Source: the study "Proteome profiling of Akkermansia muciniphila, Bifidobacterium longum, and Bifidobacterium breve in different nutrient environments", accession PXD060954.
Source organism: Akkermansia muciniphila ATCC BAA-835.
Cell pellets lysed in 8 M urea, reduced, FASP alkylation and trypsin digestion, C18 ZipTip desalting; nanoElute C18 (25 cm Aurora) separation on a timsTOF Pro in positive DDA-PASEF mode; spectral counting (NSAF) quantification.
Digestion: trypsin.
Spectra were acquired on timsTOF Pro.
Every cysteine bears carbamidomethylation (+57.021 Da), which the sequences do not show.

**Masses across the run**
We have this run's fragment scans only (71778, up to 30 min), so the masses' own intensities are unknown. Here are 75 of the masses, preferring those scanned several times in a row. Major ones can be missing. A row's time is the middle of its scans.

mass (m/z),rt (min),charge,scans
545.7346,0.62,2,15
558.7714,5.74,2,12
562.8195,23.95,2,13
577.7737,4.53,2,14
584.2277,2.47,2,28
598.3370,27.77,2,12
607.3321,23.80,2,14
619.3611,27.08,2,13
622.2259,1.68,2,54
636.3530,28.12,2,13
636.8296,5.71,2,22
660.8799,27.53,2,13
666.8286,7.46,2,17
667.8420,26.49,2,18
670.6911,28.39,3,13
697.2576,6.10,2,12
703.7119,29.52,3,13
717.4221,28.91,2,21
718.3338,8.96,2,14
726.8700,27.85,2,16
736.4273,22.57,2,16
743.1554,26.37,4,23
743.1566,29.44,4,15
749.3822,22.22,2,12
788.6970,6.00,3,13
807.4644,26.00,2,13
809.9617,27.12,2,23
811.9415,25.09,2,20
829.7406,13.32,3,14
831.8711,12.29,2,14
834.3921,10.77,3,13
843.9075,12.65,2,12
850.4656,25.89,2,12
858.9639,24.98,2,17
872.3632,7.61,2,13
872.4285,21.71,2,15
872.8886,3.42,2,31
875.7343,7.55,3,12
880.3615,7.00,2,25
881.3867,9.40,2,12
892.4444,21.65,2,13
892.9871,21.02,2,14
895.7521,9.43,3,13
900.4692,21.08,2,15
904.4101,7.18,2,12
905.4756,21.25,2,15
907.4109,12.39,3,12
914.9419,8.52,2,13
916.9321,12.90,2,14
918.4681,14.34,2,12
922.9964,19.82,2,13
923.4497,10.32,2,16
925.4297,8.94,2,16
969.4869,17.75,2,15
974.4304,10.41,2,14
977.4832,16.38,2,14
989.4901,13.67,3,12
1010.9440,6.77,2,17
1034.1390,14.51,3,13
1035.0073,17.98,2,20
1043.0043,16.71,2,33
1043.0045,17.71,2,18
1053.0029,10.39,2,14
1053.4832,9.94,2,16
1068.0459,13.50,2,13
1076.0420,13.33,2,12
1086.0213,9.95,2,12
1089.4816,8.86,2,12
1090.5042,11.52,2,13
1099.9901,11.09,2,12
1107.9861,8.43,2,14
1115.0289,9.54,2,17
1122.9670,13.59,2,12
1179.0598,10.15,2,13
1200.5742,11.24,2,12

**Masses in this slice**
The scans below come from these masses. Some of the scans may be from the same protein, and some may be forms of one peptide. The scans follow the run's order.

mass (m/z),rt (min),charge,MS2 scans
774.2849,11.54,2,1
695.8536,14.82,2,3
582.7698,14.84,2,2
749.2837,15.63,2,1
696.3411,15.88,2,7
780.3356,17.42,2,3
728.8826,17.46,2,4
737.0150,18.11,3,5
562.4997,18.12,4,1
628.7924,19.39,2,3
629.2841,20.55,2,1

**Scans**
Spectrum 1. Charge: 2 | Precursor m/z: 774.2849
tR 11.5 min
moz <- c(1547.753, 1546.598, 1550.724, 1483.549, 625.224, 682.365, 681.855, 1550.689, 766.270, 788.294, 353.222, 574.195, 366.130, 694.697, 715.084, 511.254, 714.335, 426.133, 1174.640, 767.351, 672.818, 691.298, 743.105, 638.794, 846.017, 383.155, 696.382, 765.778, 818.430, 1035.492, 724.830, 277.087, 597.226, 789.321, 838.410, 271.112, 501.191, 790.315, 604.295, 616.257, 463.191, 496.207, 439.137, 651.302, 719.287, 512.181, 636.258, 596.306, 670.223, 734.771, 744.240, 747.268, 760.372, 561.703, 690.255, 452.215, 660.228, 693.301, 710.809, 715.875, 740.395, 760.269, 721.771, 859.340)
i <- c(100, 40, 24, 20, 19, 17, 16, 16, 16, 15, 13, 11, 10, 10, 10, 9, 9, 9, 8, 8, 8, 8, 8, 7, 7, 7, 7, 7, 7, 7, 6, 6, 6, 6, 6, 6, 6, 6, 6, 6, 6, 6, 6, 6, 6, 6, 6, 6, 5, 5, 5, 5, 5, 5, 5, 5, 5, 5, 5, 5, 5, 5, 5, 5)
Suggested sequence: M(+15.99)ADQYYTEM(+15.99)YNS 90%
Source protein: Alpha-glucan phosphorylase (Amuc_0235, B2UMC9)
Assignments:
366.13  y3-NH3
383.16  y3
512.18  y4-H2O
625.22  b5
760.27  y6
765.78  parent-NH3++
788.29  b6

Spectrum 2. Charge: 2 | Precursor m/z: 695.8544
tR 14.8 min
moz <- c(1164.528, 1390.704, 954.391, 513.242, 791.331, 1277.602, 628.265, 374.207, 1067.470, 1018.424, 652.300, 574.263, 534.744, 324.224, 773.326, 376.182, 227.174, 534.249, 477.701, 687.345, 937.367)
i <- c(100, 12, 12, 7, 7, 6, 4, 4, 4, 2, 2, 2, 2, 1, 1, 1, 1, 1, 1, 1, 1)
Suggested sequence: ILPLYYDHNDK 99%
Source protein: Alpha-glucan phosphorylase (Amuc_0235, B2UMC9)
Assignments:
227.17  b2
324.22  b3
374.21  internal PLY
376.18  y3
477.70  y7++
513.24  y4
534.25  y8++
574.26  y9-NH3++
628.27  y5
687.35  parent-NH3++
773.33  y6-H2O
791.33  y6
937.37  y7-NH3
954.39  y7
1067.47  y8
1164.53  y9
1277.60  y10

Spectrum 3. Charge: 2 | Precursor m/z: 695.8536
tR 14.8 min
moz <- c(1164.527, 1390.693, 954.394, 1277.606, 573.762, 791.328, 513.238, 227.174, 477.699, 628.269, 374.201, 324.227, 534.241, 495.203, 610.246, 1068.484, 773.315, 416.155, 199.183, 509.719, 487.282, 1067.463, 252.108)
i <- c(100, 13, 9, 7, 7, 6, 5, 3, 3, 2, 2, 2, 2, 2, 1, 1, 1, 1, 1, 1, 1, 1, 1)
The same precursor as scan 2 and at about the same time. The peaks in common include scan 2's y4, y5, y6, y7, y7++, y8++, y9 and y10.
Suggested sequence: ILPLYYDHNDK 99%
Source protein: Alpha-glucan phosphorylase (Amuc_0235, B2UMC9)
Assignments:
227.17  b2
252.11  internal HN
324.23  b3
416.16  internal YDH
477.70  y7++
513.24  y4
534.24  y8++
573.76  y9-H2O++
628.27  y5
773.32  y6-H2O
791.33  y6
954.39  y7
1164.53  y9
1277.61  y10
1390.69  parent

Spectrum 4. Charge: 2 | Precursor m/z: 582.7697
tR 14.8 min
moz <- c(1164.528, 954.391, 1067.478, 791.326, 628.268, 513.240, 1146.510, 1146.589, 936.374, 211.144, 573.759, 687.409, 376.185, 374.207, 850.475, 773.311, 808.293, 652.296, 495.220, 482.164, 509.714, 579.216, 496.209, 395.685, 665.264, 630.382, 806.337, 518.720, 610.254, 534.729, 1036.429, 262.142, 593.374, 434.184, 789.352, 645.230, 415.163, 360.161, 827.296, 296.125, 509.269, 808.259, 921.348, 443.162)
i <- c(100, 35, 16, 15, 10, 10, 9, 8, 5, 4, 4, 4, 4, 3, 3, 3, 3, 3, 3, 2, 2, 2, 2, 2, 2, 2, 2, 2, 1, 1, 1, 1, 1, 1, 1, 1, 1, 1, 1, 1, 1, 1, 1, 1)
Against scan 3, the neutral mass is about 226.17 Da lighter. Recurring here: that scan's y4, y5, y6 and y7.
Suggested sequence: PLYYDHNDK 99%
Source protein: Alpha-glucan phosphorylase (Amuc_0235, B2UMC9)
Assignments:
211.14  b2
262.14  y2
374.21  b3
376.19  y3
482.16  internal DHND
496.21  y4-NH3
509.71  b8++
513.24  y4
573.76  parent-H2O++
579.22  internal YYDH
610.25  y5-H2O
628.27  y5
652.30  b5
773.31  y6-H2O
789.35  b6
791.33  y6
936.37  y7-H2O
954.39  y7
1067.48  y8
1164.53  parent

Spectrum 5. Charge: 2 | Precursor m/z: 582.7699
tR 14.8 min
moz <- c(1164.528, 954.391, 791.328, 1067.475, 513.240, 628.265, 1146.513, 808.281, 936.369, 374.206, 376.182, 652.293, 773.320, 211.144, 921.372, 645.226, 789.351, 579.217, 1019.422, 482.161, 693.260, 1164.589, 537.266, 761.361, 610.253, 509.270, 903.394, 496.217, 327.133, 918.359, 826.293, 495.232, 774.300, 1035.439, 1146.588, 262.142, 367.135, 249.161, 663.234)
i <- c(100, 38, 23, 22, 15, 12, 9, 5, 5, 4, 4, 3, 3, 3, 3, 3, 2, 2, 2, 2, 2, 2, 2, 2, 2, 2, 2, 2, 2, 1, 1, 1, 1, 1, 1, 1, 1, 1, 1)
The same precursor as scan 4 and at about the same time. Shared peaks include scan 4's b6, y2, y3, y4, y5, y6, y7 and y8.
Suggested sequence: PLYYDHNDK 99%
Source protein: Alpha-glucan phosphorylase (Amuc_0235, B2UMC9)
Assignments:
211.14  b2
262.14  y2
327.13  internal YY
367.14  internal DHN
374.21  b3
376.18  y3
482.16  internal DHND
495.23  y4-H2O
496.22  y4-NH3
509.27  a4
513.24  y4
537.27  b4
579.22  internal YYDH
610.25  y5-H2O
628.27  y5
652.29  b5
761.36  a6
773.32  y6-H2O
774.30  y6-NH3
789.35  b6
791.33  y6
903.39  b7
936.37  y7-H2O
954.39  y7
1067.48  y8
1164.53  parent

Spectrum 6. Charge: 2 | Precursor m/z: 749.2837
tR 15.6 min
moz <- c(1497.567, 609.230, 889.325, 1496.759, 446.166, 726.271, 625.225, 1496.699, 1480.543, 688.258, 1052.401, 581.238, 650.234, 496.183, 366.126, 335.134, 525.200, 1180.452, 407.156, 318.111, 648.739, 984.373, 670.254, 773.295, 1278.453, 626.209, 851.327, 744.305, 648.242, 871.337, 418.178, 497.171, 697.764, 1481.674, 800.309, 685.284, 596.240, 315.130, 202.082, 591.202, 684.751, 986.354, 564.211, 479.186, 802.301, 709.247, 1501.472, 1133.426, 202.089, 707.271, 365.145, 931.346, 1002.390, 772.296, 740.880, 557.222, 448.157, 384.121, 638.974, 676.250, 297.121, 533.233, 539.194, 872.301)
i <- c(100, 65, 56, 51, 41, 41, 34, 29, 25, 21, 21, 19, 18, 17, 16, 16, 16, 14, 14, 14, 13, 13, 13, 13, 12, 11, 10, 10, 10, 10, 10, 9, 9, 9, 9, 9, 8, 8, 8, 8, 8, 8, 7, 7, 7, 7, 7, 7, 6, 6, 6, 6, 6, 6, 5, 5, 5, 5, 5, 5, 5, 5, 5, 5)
Suggested sequence: MADQYYTEMYNS(-18.01) 85%
Source protein: Alpha-glucan phosphorylase (Amuc_0235, B2UMC9)
Assignments:
202.08  y2
315.13  internal ADQ
318.11  b3
365.15  y3
407.16  internal DQY
446.17  b4
496.18  y4
525.20  internal YTEM
557.22  internal YYTE
581.24  a5
609.23  b5
625.23  y5
709.25  y6-NH3
726.27  y6
772.30  b6
871.34  y7-H2O
872.30  y7-NH3
889.33  y7
984.37  b8-H2O
1002.39  b8
1052.40  y8
1133.43  b9
1180.45  y9
1278.45  y10-NH3
1497.57  parent

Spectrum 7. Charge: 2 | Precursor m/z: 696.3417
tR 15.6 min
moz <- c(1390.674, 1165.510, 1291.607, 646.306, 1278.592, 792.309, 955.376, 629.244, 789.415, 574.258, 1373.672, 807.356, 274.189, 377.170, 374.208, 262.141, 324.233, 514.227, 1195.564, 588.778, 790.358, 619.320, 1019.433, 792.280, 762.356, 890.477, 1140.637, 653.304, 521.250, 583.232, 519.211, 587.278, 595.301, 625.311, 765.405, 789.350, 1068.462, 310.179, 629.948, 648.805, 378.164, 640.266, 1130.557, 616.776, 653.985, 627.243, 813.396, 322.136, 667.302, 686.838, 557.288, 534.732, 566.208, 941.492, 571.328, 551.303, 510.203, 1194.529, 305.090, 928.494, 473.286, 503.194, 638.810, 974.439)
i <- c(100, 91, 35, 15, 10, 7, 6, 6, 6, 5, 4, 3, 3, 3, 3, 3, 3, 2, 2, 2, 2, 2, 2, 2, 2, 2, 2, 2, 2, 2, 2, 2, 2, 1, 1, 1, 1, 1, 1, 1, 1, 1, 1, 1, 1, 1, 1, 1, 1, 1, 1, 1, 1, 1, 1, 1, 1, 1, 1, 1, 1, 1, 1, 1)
Against scan 2, this peptide measures about 0.97 Da heavier. Recurring here: scan 2's b3. Moved by the same mass: that scan's y4 to 514.23, y5 to 629.24, y6 to 792.31, y7 to 955.38, y8 to 1068.46.
Suggested sequence: ILPLYYDHN(+0.98)DK 98%
Source protein: Alpha-glucan phosphorylase (Amuc_0235, B2UMC9)
Assignments:
262.14  y2
324.23  b3
374.21  internal PLY
377.17  y3
514.23  y4
534.73  y8++
574.26  y9-H2O++
629.24  y5
789.35  internal PLYYDH
792.31  y6
955.38  y7
1068.46  y8
1130.56  b9
1165.51  y9
1278.59  y10

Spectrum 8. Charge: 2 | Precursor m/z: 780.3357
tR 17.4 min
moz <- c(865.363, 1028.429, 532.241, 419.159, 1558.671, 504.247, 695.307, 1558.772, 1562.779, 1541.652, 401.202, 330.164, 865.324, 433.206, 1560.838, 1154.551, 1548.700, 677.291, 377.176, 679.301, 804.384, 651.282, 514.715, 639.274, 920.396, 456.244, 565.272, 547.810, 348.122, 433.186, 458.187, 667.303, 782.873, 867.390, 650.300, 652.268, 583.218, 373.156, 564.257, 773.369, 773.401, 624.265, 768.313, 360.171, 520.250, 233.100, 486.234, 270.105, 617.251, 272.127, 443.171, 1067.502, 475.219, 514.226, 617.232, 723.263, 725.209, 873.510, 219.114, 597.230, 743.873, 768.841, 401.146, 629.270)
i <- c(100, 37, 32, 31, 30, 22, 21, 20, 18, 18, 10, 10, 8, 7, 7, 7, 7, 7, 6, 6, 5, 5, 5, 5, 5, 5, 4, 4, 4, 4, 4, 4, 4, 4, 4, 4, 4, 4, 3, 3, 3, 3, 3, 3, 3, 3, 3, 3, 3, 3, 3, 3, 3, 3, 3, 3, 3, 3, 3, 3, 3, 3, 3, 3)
Suggested sequence: AMTDIYPEFDSDR 99%
Source protein: Alpha-glucan phosphorylase (Amuc_0235, B2UMC9)
Assignments:
330.16  internal TDI
348.12  internal MTD
377.18  y3
401.15  b4-H2O
419.16  b4
433.19  y7++
504.25  a5
514.23  b5-H2O
514.72  y8++
532.24  b5
639.27  y5
677.29  b6-H2O
679.30  y11++
695.31  b6
768.31  y6
865.36  y7
1028.43  y8

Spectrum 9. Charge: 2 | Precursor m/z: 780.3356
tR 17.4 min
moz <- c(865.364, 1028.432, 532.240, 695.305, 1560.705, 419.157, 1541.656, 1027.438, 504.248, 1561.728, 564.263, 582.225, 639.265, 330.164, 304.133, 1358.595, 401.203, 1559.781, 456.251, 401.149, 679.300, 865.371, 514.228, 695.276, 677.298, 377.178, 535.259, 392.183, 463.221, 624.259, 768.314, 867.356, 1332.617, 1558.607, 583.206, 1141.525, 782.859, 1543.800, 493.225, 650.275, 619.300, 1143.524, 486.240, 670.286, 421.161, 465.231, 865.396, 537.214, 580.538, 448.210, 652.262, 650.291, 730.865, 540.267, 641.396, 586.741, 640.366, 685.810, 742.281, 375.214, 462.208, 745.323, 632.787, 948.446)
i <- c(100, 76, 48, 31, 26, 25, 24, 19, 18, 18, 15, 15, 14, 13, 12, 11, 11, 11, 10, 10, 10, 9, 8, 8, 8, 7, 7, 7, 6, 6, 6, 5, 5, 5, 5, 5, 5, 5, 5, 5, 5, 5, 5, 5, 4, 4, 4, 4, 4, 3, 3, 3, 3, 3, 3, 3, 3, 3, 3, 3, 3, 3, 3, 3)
The same precursor as scan 8 and at about the same time. The peaks in common include that scan's b5, b6, y3, y5, y6, y7, y8 and y11++.
Suggested sequence: AMTDIYPEFDSDR 99%
Source protein: Alpha-glucan phosphorylase (Amuc_0235, B2UMC9)
Assignments:
304.13  b3
330.16  internal TDI
377.18  y3
392.18  internal DIY
401.15  b4-H2O
419.16  b4
504.25  a5
514.23  b5-H2O
532.24  b5
639.27  y5
670.29  y11-H2O++
677.30  b6-H2O
679.30  y11++
695.31  b6
768.31  y6
865.37  y7
1028.43  y8
1141.53  y9

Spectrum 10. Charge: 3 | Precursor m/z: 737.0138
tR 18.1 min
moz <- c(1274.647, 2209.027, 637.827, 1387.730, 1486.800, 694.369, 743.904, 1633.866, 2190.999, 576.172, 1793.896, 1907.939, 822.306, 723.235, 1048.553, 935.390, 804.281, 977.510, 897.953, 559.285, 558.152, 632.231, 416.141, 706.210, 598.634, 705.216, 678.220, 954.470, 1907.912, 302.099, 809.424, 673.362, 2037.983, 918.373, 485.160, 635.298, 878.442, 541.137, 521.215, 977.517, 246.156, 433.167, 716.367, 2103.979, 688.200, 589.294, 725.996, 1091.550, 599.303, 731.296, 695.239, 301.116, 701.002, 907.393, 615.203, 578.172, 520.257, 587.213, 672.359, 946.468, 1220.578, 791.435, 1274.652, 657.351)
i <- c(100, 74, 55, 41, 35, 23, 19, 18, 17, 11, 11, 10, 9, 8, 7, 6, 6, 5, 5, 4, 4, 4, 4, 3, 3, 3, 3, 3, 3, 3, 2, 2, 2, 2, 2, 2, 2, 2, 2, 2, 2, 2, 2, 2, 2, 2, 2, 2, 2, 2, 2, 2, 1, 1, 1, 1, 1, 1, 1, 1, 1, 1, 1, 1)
Suggested sequence: DGENCFVIPEAAPHLSPEAR 85%
Assignments:
246.16  y2
301.12  internal GEN
302.10  b3
416.14  b4
520.26  internal CFVI
521.22  internal NCFV
559.29  y5
576.17  b5
637.83  y12++
694.37  y13++
695.24  a6
706.21  b6-NH3
723.24  b6
743.90  y14++
809.42  y7
822.31  b7
907.39  a8
918.37  b8-NH3
935.39  b8
954.47  y17++
977.52  y9
1048.55  y10
1274.65  y12
1387.73  y13
1486.80  y14
1633.87  y15
1793.90  y16
1907.94  y17
2209.03  parent

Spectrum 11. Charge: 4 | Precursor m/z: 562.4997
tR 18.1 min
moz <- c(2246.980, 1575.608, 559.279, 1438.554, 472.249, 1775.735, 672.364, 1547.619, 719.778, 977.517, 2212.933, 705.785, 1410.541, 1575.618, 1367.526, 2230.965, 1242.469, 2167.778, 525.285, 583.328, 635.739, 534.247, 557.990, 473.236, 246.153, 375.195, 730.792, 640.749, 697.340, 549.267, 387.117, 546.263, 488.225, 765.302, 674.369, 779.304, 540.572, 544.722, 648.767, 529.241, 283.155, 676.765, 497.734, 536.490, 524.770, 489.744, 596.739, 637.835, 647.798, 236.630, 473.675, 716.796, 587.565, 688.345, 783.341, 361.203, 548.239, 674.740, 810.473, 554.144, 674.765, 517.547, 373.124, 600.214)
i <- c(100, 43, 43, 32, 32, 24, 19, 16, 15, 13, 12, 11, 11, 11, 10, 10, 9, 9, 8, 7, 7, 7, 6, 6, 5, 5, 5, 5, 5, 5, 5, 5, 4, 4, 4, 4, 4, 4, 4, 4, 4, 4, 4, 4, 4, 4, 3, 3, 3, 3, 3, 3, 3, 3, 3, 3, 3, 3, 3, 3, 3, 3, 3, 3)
Suggested sequence: DGENCFVIPEAPAHLSPEAR plus a calcium ion in place of two protons (+37.947 Da), site not determined 90%
Source protein: Alpha-glucan phosphorylase (Amuc_0235, B2UMC9)
Assignments:
236.63  y4++
246.15  y2
375.20  y3
472.25  y4
524.77  y10++
557.99  parent-H2O++++
559.28  y5
637.84  y12++
672.36  y6
779.30  b14-H2O++
977.52  y9
1367.53  b12
1438.55  b13
1547.62  a14
1575.62  b14
1775.74  b16
2246.98  parent

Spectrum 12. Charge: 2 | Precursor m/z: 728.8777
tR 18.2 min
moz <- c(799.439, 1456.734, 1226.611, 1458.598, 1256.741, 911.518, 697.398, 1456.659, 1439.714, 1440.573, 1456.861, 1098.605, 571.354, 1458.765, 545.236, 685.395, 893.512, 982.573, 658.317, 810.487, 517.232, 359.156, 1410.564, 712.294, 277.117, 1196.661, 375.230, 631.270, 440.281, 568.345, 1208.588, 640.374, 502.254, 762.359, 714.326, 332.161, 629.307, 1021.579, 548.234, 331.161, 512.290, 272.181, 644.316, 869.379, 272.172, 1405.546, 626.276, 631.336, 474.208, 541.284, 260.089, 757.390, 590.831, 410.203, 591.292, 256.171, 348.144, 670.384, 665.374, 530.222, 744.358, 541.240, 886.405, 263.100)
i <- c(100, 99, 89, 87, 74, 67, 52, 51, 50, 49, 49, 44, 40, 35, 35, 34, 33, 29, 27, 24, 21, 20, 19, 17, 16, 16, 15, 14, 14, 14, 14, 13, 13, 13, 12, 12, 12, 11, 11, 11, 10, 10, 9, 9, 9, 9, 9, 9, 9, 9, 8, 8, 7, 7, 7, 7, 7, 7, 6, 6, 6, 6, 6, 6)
Suggested sequence: GSDVWLNNPVVTR 99%
Source protein: Alpha-glucan phosphorylase (Amuc_0235, B2UMC9)
Assignments:
260.09  b3
331.16  a4
359.16  b4
375.23  y3
541.28  y9-NH3++
545.24  b5
571.35  y5
590.83  y10-NH3++
658.32  b6
685.40  y6
799.44  y7
869.38  b8-NH3
886.41  b8
1098.61  y9

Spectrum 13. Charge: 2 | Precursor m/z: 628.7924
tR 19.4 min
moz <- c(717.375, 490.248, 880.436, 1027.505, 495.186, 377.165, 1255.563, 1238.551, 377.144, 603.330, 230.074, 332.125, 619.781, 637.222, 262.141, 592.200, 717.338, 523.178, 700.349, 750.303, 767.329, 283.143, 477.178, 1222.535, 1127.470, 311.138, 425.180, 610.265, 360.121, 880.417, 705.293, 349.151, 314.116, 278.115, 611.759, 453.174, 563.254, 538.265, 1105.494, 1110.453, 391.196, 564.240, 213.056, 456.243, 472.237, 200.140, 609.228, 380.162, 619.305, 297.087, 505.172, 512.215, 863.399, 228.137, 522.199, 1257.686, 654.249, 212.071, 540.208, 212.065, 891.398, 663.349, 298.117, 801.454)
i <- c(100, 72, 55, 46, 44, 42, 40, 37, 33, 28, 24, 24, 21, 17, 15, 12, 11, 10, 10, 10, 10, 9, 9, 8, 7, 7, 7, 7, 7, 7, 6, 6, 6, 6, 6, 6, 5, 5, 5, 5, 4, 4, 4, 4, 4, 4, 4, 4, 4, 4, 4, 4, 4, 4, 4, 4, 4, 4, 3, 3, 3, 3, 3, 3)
Suggested sequence: DNFYNILDDK 99%
Source protein: Alpha-glucan phosphorylase (Amuc_0235, B2UMC9)
Assignments:
212.07  b2-H2O
230.07  b2
262.14  y2
283.14  internal FY-CO
311.14  internal FY
349.15  a3
360.12  b3-NH3
377.14  b3
377.17  y3
391.20  internal YNI
425.18  internal NFY
456.24  internal NILD
472.24  y4-H2O
490.25  y4
512.22  a4
522.20  b4-H2O
523.18  b4-NH3
538.27  internal FYNI
540.21  b4
603.33  y5
619.78  parent-H2O++
637.22  b5-NH3
654.25  b5
700.35  y6-NH3
717.38  y6
750.30  b6-NH3
767.33  b6
880.42  b7
880.44  y7
1027.51  y8

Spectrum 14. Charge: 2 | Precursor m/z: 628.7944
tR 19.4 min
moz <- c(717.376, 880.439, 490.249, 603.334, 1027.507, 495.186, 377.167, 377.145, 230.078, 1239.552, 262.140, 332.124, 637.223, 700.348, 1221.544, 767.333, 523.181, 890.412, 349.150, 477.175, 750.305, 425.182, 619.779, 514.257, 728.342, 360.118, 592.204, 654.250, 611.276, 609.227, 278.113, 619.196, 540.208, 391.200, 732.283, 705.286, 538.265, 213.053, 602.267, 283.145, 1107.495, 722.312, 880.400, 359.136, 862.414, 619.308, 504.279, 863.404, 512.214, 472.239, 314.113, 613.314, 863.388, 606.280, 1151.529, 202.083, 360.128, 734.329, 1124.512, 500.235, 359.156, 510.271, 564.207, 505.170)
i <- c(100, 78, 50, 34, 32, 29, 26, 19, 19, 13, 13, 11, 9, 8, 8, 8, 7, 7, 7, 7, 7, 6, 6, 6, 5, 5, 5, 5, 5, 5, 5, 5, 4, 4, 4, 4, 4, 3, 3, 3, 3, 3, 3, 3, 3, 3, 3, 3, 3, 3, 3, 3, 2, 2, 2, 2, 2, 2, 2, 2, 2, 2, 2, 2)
The same precursor as scan 13 and at about the same time. The peaks in common include that scan's b6, y2, y3, y4, y5, y6, y7 and y8.
Suggested sequence: DNFYNILDDK 99%
Source protein: Alpha-glucan phosphorylase (Amuc_0235, B2UMC9)
Assignments:
202.08  a2
213.05  b2-NH3
230.08  b2
262.14  y2
278.11  internal YN
349.15  a3
359.14  b3-H2O
359.16  y3-H2O
360.12  b3-NH3
377.15  b3
377.17  y3
391.20  internal YNI
425.18  internal NFY
472.24  y4-H2O
490.25  y4
504.28  internal YNIL
512.21  a4
514.26  y8++
523.18  b4-NH3
538.27  internal FYNI
540.21  b4
603.33  y5
637.22  b5-NH3
654.25  b5
700.35  y6-NH3
717.38  y6
750.31  b6-NH3
767.33  b6
862.41  b7-H2O
863.39  b7-NH3
863.40  y7-NH3
880.44  y7
1027.51  y8

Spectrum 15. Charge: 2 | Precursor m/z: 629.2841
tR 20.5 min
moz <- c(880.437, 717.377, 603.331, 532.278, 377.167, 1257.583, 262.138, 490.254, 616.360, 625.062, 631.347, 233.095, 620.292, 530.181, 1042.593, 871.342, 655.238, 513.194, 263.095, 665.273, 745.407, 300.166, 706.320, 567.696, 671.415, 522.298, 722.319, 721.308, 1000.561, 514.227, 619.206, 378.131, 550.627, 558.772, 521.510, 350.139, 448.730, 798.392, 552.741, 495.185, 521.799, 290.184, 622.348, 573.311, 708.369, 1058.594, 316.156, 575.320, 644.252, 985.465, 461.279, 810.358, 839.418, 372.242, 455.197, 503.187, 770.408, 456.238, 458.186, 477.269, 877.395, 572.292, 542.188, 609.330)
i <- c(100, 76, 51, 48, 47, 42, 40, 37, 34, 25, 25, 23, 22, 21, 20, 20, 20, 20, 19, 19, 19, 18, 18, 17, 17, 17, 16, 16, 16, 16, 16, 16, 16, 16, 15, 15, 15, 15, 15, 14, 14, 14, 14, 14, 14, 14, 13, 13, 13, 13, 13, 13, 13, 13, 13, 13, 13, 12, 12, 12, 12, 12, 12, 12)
Against scan 14, this peptide measures about 0.98 Da heavier. The peaks in common include scan 14's y2, y3, y4, y5, y6 and y7. Moved by the same mass: that scan's b3 to 378.13, b5 to 655.24.
Suggested sequence: DN(+0.98)FYNILDDK 98%
Source protein: Alpha-glucan phosphorylase (Amuc_0235, B2UMC9)
Assignments:
262.14  y2
350.14  a3
377.17  y3
378.13  b3
490.25  y4
603.33  y5
620.29  parent-H2O++
655.24  b5
717.38  y6
880.44  y7

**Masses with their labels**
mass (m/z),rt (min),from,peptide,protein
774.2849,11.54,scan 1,M(+15.99)ADQYYTEM(+15.99)YNS,Alpha-glucan phosphorylase (B2UMC9)
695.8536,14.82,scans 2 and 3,ILPLYYDHNDK,Alpha-glucan phosphorylase (B2UMC9)
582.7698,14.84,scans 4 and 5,PLYYDHNDK,Alpha-glucan phosphorylase (B2UMC9)
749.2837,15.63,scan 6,MADQYYTEMYNS(-18.01),Alpha-glucan phosphorylase (B2UMC9)
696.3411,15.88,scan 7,ILPLYYDHN(+0.98)DK,Alpha-glucan phosphorylase (B2UMC9)
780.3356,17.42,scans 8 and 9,AMTDIYPEFDSDR,Alpha-glucan phosphorylase (B2UMC9)
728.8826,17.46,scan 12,GSDVWLNNPVVTR,Alpha-glucan phosphorylase (B2UMC9)
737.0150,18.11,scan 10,DGENCFVIPEAAPHLSPEAR,-
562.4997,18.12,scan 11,DGENCFVIPEAPAHLSPEAR with a calcium ion in place of two protons (+37.947 Da); the site is not settled,Alpha-glucan phosphorylase (B2UMC9)
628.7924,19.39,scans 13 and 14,DNFYNILDDK,Alpha-glucan phosphorylase (B2UMC9)
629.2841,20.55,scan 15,DN(+0.98)FYNILDDK,Alpha-glucan phosphorylase (B2UMC9)

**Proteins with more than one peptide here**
- Scans 1, 2, 3, 4, 5, 6, 7, 8, 9, 11, 12, 13, 14 and 15: 7 peptides of Alpha-glucan phosphorylase (Amuc_0235, B2UMC9). These scans cover residues 434-446, 477-496, 502-522 and 530-554 of its 554 residues.